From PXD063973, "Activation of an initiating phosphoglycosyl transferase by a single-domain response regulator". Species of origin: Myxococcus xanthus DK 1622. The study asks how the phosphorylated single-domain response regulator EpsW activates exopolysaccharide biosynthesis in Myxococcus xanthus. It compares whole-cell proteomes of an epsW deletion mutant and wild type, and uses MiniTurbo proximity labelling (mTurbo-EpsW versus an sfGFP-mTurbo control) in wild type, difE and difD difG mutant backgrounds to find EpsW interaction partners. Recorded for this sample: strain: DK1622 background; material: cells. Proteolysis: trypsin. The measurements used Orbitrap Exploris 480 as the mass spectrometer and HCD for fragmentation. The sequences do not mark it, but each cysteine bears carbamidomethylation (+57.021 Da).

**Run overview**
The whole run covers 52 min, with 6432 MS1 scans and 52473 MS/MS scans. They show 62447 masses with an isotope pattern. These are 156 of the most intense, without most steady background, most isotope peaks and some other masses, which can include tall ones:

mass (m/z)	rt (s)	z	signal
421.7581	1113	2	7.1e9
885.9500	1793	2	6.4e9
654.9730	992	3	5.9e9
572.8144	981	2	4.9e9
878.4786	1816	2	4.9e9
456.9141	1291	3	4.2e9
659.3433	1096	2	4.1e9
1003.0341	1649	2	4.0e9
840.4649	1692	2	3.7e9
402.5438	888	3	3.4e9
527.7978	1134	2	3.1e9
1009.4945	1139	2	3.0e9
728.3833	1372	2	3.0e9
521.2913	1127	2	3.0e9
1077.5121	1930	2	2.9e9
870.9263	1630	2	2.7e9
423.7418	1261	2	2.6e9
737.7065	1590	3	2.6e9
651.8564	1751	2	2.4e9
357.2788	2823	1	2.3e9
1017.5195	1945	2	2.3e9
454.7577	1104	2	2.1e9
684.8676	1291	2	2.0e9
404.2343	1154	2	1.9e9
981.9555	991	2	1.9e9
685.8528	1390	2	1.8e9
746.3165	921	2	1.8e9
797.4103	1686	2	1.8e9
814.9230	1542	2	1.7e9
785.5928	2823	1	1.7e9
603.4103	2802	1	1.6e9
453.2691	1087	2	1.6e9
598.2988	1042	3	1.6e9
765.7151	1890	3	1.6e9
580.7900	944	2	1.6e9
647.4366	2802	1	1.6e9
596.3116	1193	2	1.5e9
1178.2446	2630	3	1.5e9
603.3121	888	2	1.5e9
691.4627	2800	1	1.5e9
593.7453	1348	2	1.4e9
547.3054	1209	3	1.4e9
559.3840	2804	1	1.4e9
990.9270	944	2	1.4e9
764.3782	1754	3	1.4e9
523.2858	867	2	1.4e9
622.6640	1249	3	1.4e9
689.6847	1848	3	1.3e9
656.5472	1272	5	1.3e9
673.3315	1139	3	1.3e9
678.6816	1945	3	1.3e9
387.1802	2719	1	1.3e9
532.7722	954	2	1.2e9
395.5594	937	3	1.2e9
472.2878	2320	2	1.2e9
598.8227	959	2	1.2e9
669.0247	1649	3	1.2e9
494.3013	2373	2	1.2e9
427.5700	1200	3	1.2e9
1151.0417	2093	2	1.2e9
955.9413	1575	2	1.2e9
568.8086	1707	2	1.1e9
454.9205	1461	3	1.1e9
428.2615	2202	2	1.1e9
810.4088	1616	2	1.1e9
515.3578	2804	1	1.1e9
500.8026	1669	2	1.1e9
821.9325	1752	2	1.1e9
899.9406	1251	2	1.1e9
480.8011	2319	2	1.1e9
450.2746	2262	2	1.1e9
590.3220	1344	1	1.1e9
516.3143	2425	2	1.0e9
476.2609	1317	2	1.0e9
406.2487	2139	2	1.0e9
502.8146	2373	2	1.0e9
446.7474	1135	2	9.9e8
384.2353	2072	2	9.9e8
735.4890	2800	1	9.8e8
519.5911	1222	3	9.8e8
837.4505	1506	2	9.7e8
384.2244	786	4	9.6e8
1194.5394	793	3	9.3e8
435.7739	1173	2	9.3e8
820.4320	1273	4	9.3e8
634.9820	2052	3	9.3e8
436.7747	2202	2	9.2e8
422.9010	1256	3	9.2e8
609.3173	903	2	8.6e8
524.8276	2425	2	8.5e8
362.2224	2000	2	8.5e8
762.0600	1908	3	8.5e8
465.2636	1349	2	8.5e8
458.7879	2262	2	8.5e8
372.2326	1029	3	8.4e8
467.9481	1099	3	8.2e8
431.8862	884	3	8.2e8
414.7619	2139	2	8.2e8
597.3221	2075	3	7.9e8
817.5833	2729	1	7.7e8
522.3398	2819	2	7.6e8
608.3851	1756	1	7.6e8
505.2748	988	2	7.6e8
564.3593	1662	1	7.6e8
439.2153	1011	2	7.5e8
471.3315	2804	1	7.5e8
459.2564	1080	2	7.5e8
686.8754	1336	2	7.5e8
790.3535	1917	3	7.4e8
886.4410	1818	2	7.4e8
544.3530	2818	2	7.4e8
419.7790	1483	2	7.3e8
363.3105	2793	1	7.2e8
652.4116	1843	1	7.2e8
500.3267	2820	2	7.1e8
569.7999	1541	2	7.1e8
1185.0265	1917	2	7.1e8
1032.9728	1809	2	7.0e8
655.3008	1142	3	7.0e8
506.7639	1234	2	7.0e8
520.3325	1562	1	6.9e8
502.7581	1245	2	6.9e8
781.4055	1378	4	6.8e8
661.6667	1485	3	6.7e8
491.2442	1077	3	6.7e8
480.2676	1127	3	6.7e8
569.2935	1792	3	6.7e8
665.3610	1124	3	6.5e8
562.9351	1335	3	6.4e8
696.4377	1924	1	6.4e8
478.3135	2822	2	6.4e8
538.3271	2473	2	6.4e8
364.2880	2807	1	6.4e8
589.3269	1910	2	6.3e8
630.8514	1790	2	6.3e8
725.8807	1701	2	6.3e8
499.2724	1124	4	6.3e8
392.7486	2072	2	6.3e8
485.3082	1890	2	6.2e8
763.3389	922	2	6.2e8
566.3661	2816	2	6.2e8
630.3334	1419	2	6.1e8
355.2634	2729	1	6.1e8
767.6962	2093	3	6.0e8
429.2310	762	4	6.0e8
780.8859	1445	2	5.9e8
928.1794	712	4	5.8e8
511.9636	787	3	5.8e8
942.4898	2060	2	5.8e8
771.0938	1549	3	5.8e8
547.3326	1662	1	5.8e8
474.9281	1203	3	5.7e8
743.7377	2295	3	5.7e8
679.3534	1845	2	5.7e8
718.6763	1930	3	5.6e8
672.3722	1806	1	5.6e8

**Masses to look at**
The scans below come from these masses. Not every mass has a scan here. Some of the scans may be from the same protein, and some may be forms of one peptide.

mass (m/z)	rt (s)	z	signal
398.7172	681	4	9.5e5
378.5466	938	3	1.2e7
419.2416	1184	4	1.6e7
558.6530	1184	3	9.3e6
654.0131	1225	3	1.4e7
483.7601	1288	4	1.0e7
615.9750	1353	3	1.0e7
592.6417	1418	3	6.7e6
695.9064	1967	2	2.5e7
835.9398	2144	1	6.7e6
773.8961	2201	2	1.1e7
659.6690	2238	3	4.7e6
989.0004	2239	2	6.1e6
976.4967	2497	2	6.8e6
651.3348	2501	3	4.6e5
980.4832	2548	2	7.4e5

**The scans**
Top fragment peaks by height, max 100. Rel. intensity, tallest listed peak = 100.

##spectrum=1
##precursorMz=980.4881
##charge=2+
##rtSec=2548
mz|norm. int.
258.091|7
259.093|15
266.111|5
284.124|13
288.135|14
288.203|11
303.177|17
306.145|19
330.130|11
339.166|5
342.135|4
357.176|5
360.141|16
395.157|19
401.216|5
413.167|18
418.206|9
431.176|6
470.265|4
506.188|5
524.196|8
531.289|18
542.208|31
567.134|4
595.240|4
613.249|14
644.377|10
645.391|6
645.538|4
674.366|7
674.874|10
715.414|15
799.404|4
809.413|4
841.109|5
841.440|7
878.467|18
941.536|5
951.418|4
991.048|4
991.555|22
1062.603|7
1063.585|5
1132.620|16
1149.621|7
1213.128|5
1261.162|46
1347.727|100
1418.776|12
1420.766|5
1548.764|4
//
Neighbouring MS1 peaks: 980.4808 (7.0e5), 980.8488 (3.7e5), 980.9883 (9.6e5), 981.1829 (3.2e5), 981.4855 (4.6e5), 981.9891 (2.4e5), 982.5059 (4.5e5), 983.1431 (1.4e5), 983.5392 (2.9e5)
Possible peptides:
1. (-17.03)-QATEEAPTSALYAILDGAR (0.99)
Source protein: DUF4123 domain-containing protein (MXAN_4169, Q1D4S9)
Explained peaks: internal EE (259.09), b3-H2O (266.11), b3 (284.12), y3 (303.18), internal EEA (330.13), internal APTS (357.18), internal TEE (360.14), b4-H2O (395.16), b4 (413.17), y4 (418.21), internal ATEE (431.18), internal PTSAL (470.27), b5-H2O (524.20), y5 (531.29), b5 (542.21), b6-H2O (595.24), b6 (613.25), y6 (644.38), y13++ (674.37), y13++ M+1 (674.87), y7 (715.41), y8 (878.47), b10-H2O (951.42), y9 (991.56), y10 (1062.60), y11-NH3 (1132.62), y11 (1149.62), y13 (1347.73), y14 (1418.78)

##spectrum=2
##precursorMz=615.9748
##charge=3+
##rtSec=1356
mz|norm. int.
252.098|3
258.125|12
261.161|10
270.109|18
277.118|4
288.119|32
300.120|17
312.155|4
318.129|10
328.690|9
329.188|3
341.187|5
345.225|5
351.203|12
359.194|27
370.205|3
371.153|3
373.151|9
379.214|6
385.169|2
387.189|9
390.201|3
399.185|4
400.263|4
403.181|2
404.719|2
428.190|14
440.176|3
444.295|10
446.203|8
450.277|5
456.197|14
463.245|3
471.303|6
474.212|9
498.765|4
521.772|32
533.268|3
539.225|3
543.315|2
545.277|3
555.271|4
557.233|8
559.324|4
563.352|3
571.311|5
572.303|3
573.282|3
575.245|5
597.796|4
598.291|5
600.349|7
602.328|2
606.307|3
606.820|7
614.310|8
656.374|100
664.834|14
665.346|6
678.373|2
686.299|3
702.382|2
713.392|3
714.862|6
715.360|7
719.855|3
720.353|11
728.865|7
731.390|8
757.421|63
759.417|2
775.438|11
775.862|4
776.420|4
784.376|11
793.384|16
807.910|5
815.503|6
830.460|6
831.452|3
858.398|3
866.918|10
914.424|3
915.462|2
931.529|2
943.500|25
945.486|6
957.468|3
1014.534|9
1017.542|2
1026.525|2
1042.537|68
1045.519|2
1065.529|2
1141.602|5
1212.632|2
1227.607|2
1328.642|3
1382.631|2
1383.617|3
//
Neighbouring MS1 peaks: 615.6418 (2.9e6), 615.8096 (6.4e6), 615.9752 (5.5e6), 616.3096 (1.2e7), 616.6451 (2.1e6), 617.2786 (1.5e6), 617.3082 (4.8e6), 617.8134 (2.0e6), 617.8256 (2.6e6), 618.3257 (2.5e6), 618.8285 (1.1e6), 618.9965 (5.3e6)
Possible peptides:
1. TESVTDAVPDVMEAPRK isolated at M+1 (0.99)
Source protein: Polyketide synthase type I (MXAN_4300, Q1D4E8)
Explained peaks: internal TDA-H2O (270.11), internal TDA (288.12), b3-H2O (300.12), internal VPD (312.16), b3 (318.13), internal VTDA (387.19), b4-H2O (399.19), y3 (400.26), internal SVTD (403.18), y4 (471.30), y9++ (521.77), y10++ (571.31), y5 (600.35), y11++ (606.82), b7-H2O (686.30), y13++ (714.86), y13++ M+1 (715.36), y6 (731.39), y15++ (807.91), y7 (830.46), y8 (945.49), y9 (1042.54), y10 (1141.60), y11 (1212.63)

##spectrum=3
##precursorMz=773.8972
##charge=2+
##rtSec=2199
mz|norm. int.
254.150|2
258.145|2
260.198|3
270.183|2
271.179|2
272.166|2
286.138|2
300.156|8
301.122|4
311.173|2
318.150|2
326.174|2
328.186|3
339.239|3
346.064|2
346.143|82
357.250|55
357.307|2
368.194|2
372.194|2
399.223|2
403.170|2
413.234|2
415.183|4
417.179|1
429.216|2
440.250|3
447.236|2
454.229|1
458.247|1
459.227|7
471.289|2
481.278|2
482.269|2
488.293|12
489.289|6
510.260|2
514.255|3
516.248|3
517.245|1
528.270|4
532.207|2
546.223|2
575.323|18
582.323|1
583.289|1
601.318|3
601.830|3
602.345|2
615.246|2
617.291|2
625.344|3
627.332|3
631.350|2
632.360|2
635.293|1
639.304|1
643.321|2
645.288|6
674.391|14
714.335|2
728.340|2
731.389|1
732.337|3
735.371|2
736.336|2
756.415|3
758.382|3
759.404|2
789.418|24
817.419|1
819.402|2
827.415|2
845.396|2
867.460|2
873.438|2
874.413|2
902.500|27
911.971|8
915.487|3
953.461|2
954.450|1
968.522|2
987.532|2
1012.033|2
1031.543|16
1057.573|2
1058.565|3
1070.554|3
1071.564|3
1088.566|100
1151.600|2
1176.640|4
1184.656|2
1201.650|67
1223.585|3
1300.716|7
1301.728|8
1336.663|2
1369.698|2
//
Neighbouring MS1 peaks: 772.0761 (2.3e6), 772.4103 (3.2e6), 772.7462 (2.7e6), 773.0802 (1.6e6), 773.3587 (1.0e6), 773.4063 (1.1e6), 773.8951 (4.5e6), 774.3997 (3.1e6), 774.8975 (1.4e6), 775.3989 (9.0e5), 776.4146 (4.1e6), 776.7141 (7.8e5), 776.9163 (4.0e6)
Possible peptides:
1. DMVLGELDVSMPLK (0.99)
Source protein: Polyketide synthase type I (MXAN_4300, Q1D4E8)
Explained peaks: y2 (260.20), internal VLG (270.18), internal LGE (300.16), a3 (318.15), internal LDV (328.19), y3-H2O (339.24), b3 (346.14), y3 (357.25), internal VLGE (399.22), internal GELD (415.18), internal SMPL (429.22), b4 (459.23), y4 (488.29), b5 (516.25), y5 (575.32), b6 (645.29), y6 (674.39), b7 (758.38), y7 (789.42), y8 (902.50), y9 (1031.54), y10-H2O (1070.55), y10-H2O M+1 (1071.56), y10 (1088.57), y11 (1201.65), y12 (1300.72), y12 M+1 (1301.73)

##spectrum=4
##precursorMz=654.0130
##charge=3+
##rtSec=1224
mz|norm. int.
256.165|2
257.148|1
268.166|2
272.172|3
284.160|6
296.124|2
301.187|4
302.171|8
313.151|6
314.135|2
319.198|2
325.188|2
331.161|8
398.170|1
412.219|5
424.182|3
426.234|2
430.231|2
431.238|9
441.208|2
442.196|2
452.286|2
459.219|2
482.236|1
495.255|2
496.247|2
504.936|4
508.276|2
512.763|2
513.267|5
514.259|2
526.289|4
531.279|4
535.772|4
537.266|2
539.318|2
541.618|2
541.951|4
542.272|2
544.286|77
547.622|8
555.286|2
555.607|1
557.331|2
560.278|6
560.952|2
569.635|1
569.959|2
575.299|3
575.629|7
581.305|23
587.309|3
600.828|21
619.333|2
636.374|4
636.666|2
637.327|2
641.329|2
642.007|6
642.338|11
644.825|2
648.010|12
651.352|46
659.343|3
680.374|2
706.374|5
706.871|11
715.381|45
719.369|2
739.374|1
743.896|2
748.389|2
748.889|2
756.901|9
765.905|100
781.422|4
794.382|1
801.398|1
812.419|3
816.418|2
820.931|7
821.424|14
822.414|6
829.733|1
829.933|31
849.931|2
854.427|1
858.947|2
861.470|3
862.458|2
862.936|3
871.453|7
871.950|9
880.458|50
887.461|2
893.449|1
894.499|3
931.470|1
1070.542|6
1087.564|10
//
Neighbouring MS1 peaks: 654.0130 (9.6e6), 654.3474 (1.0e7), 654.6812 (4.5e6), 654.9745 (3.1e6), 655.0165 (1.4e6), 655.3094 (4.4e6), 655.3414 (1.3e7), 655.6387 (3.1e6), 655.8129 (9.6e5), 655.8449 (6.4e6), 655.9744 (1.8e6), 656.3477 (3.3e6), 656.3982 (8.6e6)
Possible peptides:
1. SLTQTQTIPEGTGAFRPR (0.99)
Source protein: Polyketide synthase type I (MXAN_4300, Q1D4E8)
Explained peaks: y2 (272.17), b3-H2O (284.16), b3 (302.17), internal TQT-H2O (313.15), internal TQT (331.16), b4-H2O (412.22), b4 (430.23), y8++ (431.24), internal PEGTG (442.20), internal TQTQ (459.22), b5-H2O (513.27), b5 (531.28), y10-NH3++ (535.77), y10++ (544.29), y4-H2O (557.33), y16+++ (587.31), y11++ (600.83), b6-H2O (641.33), prec-H2O+++ (648.01), y12++ (651.35), y13-H2O++ (706.37), y13-NH3++ (706.87), y13++ (715.38), y14-H2O++ (756.90), y14++ (765.91), y15-H2O++ (820.93), y15-NH3++ (821.42), y15++ (829.93), y8 (861.47), y16-H2O++ (871.45), y16-NH3++ (871.95), y16++ (880.46), y10-NH3 (1070.54), y10 (1087.56)

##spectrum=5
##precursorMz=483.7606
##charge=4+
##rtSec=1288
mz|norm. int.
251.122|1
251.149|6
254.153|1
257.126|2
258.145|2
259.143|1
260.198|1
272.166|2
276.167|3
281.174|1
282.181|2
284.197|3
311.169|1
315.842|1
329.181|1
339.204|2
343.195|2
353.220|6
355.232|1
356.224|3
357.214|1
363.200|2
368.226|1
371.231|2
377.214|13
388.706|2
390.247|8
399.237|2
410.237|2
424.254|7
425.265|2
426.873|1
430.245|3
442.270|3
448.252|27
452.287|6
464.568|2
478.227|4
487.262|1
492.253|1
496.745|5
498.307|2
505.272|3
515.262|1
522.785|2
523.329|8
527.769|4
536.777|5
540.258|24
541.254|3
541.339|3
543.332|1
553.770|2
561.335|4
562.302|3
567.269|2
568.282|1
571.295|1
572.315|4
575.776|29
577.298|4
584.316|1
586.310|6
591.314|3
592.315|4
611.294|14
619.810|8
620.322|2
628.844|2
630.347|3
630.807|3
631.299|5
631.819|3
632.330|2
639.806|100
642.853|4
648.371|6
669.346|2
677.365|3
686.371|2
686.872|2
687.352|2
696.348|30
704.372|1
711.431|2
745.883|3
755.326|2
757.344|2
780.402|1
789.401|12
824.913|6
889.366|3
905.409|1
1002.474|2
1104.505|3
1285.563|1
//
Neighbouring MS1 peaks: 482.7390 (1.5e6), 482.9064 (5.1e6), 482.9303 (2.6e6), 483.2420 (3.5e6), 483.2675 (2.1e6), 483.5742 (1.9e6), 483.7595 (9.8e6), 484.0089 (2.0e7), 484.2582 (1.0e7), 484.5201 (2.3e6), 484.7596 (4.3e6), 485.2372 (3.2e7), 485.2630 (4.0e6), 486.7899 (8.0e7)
Possible peptides:
1. LAVASVLGAASSERDDSKR (0.99)
Source protein: Polyketide synthase type I (MXAN_4300, Q1D4E8)
Explained peaks: internal VAS (258.15), b3 (284.20), internal AVAS (329.18), b4 (355.23), internal VASV (357.21), internal ASVL (371.23), y6++ (388.71), y3 (390.25), b5-H2O (424.25), y12+++ (426.87), b5 (442.27), y13+++ (464.57), y4-H2O (487.26), y8++ (496.75), y4 (505.27), b6-H2O (523.33), y9++ (540.26), b6 (541.34), y10-NH3++ (567.27), y10++ (575.78), y11++ (611.29), y12-H2O++ (630.81), y12-NH3++ (631.30), y12++ (639.81), y13-H2O++ (687.35), y13++ (696.35), b8 (711.43), y14++ (745.88), y15-H2O++ (780.40), y15++ (789.40), y16++ (824.91)

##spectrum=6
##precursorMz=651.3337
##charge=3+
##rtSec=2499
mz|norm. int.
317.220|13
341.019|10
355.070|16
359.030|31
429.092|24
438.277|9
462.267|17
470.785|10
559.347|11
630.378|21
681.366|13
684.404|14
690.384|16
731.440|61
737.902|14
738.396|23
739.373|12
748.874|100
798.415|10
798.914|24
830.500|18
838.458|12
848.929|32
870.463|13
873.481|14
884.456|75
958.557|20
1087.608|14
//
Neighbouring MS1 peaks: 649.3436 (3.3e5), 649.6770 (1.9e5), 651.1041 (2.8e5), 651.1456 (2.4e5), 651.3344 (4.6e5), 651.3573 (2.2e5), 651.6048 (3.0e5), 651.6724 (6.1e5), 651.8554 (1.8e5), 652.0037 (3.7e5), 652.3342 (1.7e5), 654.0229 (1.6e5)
Possible peptides:
1. SFVDESSIEQVTAELLGK (0.90)
Source protein: Polyketide synthase type I (MXAN_4300, Q1D4E8)
Explained peaks: y3 (317.22), y9-H2O++ (470.79), y5 (559.35), y6 (630.38), y7 (731.44), y8 (830.50), y9 (958.56), y10 (1087.61)

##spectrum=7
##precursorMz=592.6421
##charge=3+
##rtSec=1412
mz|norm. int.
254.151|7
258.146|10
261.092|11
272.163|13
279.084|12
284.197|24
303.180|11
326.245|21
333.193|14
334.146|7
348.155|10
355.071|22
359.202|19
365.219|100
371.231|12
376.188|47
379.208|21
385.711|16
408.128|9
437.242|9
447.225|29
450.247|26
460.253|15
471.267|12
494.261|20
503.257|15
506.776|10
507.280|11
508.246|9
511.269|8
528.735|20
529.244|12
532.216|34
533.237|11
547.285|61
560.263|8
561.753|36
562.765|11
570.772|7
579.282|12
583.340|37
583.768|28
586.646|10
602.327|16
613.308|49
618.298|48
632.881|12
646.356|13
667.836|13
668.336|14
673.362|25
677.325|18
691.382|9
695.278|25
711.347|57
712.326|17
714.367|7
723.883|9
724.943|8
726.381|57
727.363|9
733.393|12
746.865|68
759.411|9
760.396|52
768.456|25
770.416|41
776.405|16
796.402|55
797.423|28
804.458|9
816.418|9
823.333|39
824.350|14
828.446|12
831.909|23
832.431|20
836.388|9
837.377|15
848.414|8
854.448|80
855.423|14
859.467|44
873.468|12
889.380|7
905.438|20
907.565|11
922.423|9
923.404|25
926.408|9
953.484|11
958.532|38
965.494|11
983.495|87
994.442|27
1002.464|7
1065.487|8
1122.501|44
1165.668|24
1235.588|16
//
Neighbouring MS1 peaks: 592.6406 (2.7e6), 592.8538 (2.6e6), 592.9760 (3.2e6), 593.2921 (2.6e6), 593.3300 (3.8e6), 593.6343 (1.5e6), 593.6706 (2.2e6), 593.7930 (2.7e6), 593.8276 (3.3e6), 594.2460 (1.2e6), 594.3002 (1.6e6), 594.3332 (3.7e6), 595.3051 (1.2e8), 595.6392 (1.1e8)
Relative to scan 5, this peptide measures about 156.11 Da lighter. The peaks in common include scan 5's b3. Shifted by that mass, divided by the ion's charge: scan 5's y11++ to 533.24 (y10++ here), y12++ to 561.75 (y11++ here), y13++ to 618.30 (y12++ here), y14++ to 667.84 (y13++ here), y15++ to 711.35 (y14++ here).
Possible peptides:
1. LAVASVLGAASSERDDSK (0.99)
Source protein: Polyketide synthase type I (MXAN_4300, Q1D4E8)
Explained peaks: internal VAS (258.15), b3 (284.20), internal ASVL (371.23), y10++ (533.24), y11++ (561.75), prec-H2O+++ (586.65), y12++ (618.30), y13++ (667.84), y13++ M+1 (668.34), y14++ (711.35), b15++ (714.37), y15++ (746.87), y16++ (796.40), y17++ (831.91), y7 (836.39), y8 (923.40), y9 (994.44), y10 (1065.49), y11 (1122.50), y12 (1235.59)
Likely also present: FKELFYTDSVSTPSR [z=3] - y3 (359.20), y4 (460.25), y5 (547.29), y6 (646.36), y8 (848.41)

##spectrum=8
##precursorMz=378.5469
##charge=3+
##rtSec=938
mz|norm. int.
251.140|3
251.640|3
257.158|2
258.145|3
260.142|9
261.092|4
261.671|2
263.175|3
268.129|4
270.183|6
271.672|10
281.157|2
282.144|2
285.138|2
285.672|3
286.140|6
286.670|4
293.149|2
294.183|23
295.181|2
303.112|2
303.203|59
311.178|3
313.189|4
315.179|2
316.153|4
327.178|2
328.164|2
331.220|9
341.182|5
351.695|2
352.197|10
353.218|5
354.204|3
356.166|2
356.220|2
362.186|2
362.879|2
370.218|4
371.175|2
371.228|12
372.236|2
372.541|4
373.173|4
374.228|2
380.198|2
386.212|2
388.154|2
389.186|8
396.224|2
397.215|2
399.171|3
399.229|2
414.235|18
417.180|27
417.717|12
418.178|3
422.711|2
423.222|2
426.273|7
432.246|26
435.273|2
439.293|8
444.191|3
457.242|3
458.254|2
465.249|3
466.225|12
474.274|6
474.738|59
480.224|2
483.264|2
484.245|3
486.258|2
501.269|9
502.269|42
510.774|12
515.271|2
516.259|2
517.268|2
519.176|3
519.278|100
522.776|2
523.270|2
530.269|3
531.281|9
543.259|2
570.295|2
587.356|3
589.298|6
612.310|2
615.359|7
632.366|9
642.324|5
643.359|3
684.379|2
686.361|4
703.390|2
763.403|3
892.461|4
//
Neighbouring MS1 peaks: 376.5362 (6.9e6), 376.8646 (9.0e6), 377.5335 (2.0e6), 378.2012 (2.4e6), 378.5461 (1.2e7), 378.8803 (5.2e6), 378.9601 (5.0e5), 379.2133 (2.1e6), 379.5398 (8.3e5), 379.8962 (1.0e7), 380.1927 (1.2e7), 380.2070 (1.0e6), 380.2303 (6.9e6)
Possible peptides:
1. LKEMISEVGK (0.99)
Source protein: Polyketide synthase type I (MXAN_4300, Q1D4E8)
Explained peaks: y5-H2O++ (251.14), b4++ (251.64), internal KE (258.15), y5++ (260.14), internal EM (261.09), internal EVG-H2O (268.13), internal EVG (286.14), y3 (303.20), internal SEV (316.15), b6++ (351.70), b3-H2O (353.22), b3-NH3 (354.20), internal KEM-H2O (371.18), b3 (371.23), prec-H2O+++ (372.54), internal SEVG (373.17), internal KEM (389.19), y4-H2O (414.24), y4 (432.25), b8-NH3++ (457.24), a4 (474.27), y5-H2O (501.27), b4 (502.27), y9++ (510.77), y5 (519.28), a5 (587.36), b5 (615.36), y6 (632.37), b6-H2O (684.38), y7 (763.40)

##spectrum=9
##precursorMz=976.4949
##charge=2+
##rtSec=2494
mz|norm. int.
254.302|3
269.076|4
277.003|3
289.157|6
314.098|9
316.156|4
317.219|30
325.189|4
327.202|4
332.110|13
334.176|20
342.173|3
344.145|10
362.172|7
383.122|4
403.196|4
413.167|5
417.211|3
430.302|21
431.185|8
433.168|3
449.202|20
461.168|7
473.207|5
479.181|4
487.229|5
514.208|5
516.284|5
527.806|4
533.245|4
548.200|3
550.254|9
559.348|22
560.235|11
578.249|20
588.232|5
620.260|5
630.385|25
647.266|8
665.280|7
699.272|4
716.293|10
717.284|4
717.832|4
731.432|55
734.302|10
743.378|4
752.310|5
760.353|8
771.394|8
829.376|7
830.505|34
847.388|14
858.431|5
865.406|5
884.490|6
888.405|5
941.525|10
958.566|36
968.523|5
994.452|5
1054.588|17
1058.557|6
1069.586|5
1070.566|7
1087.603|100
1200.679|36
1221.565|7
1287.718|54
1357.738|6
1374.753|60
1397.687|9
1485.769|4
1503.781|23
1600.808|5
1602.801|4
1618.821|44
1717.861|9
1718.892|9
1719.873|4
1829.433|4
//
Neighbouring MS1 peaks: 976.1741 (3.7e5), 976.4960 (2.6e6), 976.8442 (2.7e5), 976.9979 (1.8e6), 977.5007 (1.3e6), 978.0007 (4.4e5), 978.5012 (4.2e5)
The same neutral mass as scan 6, at another charge and at about the same time. Recurring here: that scan's y3, y5, y6, y7, y8, y9 and y10.
Possible peptides:
1. SFVDESSIEQVTAELLGK (0.99)
Source protein: Polyketide synthase type I (MXAN_4300, Q1D4E8)
Explained peaks: internal DES-H2O (314.10), y3 (317.22), internal DES (332.11), b3 (334.18), internal VDE (344.15), internal FVD (362.17), y4 (430.30), b4 (449.20), a5 (550.25), y5 (559.35), b5-H2O (560.24), b5 (578.25), y6 (630.39), b6-H2O (647.27), b6 (665.28), y7 (731.43), b7-H2O (734.30), b7 (752.31), y8 (830.51), b8-H2O (847.39), b8 (865.41), y9-NH3 (941.53), y9 (958.57), b9 (994.45), y10-H2O (1069.59), y10-NH3 (1070.57), y10 (1087.60), y11 (1200.68), b11 (1221.57), y12 (1287.72), y13-NH3 (1357.74), y13 (1374.75), y14-H2O (1485.77), y14 (1503.78), y15-H2O (1600.81), y15 (1618.82)

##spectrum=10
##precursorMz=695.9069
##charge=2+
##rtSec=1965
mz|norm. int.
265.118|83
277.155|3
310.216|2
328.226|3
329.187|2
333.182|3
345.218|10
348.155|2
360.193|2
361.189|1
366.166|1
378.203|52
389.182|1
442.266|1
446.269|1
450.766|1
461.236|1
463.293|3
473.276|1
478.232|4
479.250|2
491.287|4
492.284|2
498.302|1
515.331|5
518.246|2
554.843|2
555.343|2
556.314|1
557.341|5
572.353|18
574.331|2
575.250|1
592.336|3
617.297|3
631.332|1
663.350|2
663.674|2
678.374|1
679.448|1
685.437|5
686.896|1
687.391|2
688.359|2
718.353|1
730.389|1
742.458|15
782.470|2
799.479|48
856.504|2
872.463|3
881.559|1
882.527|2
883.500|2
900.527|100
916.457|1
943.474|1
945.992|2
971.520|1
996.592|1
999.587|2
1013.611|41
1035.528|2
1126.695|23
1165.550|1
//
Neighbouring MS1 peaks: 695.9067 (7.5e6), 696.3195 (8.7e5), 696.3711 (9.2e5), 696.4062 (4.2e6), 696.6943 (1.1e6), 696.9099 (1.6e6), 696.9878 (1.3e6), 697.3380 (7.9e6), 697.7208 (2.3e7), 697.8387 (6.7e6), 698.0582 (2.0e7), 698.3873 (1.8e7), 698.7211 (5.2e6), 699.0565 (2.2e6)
Possible peptides:
1. TYLITGGLGGIGLR (0.99)
Source protein: Polyketide synthase type I (MXAN_4300, Q1D4E8)
Explained peaks: b2 (265.12), internal YL (277.16), b3-H2O (360.19), b3 (378.20), y10++ (450.77), a4 (463.29), b4-H2O (473.28), b4 (491.29), y5-NH3 (498.30), y5 (515.33), y12-H2O++ (554.84), y12-NH3++ (555.34), y6 (572.35), b5 (592.34), y7 (685.44), prec-H2O++ (686.90), prec-NH3++ (687.39), y8 (742.46), y9 (799.48), y10-NH3 (883.50), y10 (900.53), y11-NH3 (996.59), y11 (1013.61), y12 (1126.70)

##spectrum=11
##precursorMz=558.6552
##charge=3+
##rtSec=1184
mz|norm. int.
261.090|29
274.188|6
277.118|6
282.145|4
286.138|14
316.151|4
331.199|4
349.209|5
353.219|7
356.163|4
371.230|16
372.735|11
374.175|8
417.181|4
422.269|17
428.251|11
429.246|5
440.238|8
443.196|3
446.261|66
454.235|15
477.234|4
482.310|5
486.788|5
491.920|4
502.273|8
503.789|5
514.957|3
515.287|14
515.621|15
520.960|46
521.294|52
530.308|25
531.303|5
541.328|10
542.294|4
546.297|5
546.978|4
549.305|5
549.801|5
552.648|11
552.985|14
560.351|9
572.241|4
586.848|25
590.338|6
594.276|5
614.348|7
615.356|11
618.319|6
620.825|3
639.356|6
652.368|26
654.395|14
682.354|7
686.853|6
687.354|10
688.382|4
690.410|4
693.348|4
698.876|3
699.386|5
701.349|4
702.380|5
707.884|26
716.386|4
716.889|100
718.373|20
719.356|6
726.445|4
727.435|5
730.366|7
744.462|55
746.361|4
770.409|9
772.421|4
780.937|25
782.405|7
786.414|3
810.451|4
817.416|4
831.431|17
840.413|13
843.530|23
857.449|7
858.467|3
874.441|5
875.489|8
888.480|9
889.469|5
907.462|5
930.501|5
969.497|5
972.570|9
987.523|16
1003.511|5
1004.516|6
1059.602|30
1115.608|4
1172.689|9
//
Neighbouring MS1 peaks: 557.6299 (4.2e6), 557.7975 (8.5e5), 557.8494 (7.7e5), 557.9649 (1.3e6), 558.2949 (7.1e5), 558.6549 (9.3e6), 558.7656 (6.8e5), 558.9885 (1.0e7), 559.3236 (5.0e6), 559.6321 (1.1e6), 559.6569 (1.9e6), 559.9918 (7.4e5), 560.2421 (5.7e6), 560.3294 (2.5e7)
Relative to scan 8, the neutral mass is about 540.32 Da heavier. Recurring here: scan 8's b3, b4 and b5. Shifted by that mass, divided by the ion's charge: scan 8's y3 to 843.53 (y8 here), y4 to 972.57 (y9 here), y5 to 1059.60 (y10 here), y5++ to 530.31 (y10++ here), y6 to 1172.69 (y11 here).
Possible peptides:
1. LKEMISEVGKIPTTK (0.99)
Source protein: Polyketide synthase type I (MXAN_4300, Q1D4E8)
Explained peaks: internal EM (261.09), internal EVG (286.14), internal SEV (316.15), y3-H2O (331.20), y3 (349.21), b3-H2O (353.22), internal EMI-H2O (356.16), b3 (371.23), y7++ (372.74), internal EMI (374.18), y8++ (422.27), y4-H2O (428.25), y4 (446.26), y9++ (486.79), b4 (502.27), y14+++ (520.96), y10-H2O++ (521.29), y10++ (530.31), y5-H2O (541.33), b10-H2O++ (549.31), b10-NH3++ (549.80), prec-H2O+++ (552.65), prec-NH3+++ (552.99), y11++ (586.85), b5 (615.36), y12++ (652.37), b6 (702.38), y13-H2O++ (707.88), y13++ (716.89), y7-H2O (726.45), y7-NH3 (727.44), y7 (744.46), y14-NH3++ (772.42), y14++ (780.94), b7 (831.43), y8 (843.53), b8 (930.50), b9-H2O (969.50), y9 (972.57), b9 (987.52), y10 (1059.60), b10 (1115.61), y11 (1172.69)
Likely also present: IRELEEHIATPPLR [z=3] - y4 (482.31), y6 (654.40), b6 (770.41), b7 (907.46)

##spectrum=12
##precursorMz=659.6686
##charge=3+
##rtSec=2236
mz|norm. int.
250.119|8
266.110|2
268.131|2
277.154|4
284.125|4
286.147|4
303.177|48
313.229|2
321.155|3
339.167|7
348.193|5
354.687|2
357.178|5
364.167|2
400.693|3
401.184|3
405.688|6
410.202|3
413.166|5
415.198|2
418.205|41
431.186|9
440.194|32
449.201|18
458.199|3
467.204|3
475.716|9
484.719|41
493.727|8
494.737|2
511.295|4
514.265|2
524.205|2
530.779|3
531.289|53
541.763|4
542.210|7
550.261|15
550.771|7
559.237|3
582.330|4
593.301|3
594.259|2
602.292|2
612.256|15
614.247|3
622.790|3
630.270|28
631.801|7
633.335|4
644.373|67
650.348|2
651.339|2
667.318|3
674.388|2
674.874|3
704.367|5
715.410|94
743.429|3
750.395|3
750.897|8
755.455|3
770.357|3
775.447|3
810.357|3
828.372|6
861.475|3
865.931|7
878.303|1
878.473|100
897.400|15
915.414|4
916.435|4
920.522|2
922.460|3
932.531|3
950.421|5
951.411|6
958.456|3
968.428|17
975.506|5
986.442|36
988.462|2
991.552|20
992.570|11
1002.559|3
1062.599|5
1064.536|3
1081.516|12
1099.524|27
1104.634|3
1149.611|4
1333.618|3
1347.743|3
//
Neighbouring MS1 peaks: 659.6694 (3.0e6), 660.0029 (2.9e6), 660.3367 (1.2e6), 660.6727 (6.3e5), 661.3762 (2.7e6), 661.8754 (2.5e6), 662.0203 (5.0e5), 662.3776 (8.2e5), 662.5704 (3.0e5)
Relative to scan 1, this peptide measures about 17.02 Da heavier. The peaks in common include scan 1's y5, y6, y7, y8, y9, y10, y11 and y13. Shifted by that mass: scan 1's b5 to 559.24, b6 to 630.27.
Possible peptides:
1. QATEEAPTSALYAILDGAR (0.99)
Source protein: DUF4123 domain-containing protein (MXAN_4169, Q1D4S9)
Explained peaks: internal LY (277.15), b3-NH3 (284.13), y3-NH3 (286.15), y3 (303.18), internal ALY (348.19), internal APTS (357.18), y4-NH3 (401.18), b4-NH3 (413.17), y4 (418.21), y5-NH3 (514.27), y5 (531.29), b5-NH3 (542.21), b5 (559.24), y17+++ (593.30), b6-H2O (612.26), b6 (630.27), y6 (644.37), y7 (715.41), b8-H2O (810.36), b8 (828.37), y8 (878.47), b9-H2O (897.40), b9 (915.41), b10-H2O (968.43), b10 (986.44), y9 (991.55), y10 (1062.60), b11-H2O (1081.52), b11 (1099.52), y11 (1149.61), b13 (1333.62), y13 (1347.74)

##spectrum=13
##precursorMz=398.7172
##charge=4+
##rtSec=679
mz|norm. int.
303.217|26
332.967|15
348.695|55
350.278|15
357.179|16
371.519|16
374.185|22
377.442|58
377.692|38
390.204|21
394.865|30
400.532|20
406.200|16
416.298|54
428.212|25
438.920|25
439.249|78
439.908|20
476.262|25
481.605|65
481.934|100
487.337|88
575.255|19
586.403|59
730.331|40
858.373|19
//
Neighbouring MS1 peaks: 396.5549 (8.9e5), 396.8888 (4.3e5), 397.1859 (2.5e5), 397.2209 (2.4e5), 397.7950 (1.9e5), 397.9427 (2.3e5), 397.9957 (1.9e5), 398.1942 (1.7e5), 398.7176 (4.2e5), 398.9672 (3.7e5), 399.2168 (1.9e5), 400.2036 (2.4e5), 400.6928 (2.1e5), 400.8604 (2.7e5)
Possible peptides:
1. MQQGPHAGAQVALKR (0.90)
Source protein: Serine/threonine protein kinase (MXAN_0960, Q1DDQ2)
Explained peaks: y2 (303.22), y3 (416.30), y4 (487.34), y5 (586.40)

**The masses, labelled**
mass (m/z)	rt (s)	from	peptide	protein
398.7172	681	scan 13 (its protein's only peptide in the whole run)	MQQGPHAGAQVALKR	Serine/threonine protein kinase (Q1DDQ2) (rests on one peptide)
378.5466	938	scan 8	LKEMISEVGK	Polyketide synthase type I (Q1D4E8)
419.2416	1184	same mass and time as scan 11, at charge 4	LKEMISEVGKIPTTK	Polyketide synthase type I (Q1D4E8)
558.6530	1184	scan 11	LKEMISEVGKIPTTK	Polyketide synthase type I (Q1D4E8)
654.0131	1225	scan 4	SLTQTQTIPEGTGAFRPR	Polyketide synthase type I (Q1D4E8)
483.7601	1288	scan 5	LAVASVLGAASSERDDSKR	Polyketide synthase type I (Q1D4E8)
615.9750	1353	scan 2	TESVTDAVPDVMEAPRK isolated at M+1	Polyketide synthase type I (Q1D4E8)
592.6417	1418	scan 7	LAVASVLGAASSERDDSK	Polyketide synthase type I (Q1D4E8)
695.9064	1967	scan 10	TYLITGGLGGIGLR	Polyketide synthase type I (Q1D4E8)
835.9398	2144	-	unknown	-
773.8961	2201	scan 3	DMVLGELDVSMPLK	Polyketide synthase type I (Q1D4E8)
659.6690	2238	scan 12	QATEEAPTSALYAILDGAR	DUF4123 domain-containing protein (Q1D4S9)
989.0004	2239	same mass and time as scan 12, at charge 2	QATEEAPTSALYAILDGAR	DUF4123 domain-containing protein (Q1D4S9)
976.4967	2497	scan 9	SFVDESSIEQVTAELLGK	Polyketide synthase type I (Q1D4E8)
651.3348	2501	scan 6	SFVDESSIEQVTAELLGK	Polyketide synthase type I (Q1D4E8)
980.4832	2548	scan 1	(-17.03)-QATEEAPTSALYAILDGAR	DUF4123 domain-containing protein (Q1D4S9)

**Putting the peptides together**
- Scans 2, 3, 4, 5, 6, 7, 8, 9, 10 and 11: 9 peptides of Polyketide synthase type I (MXAN_4300, Q1D4E8). These scans cover residues 1031-1048, 1052-1065, 1296-1312, 1333-1347 and 1369-1419 of its 1422 residues.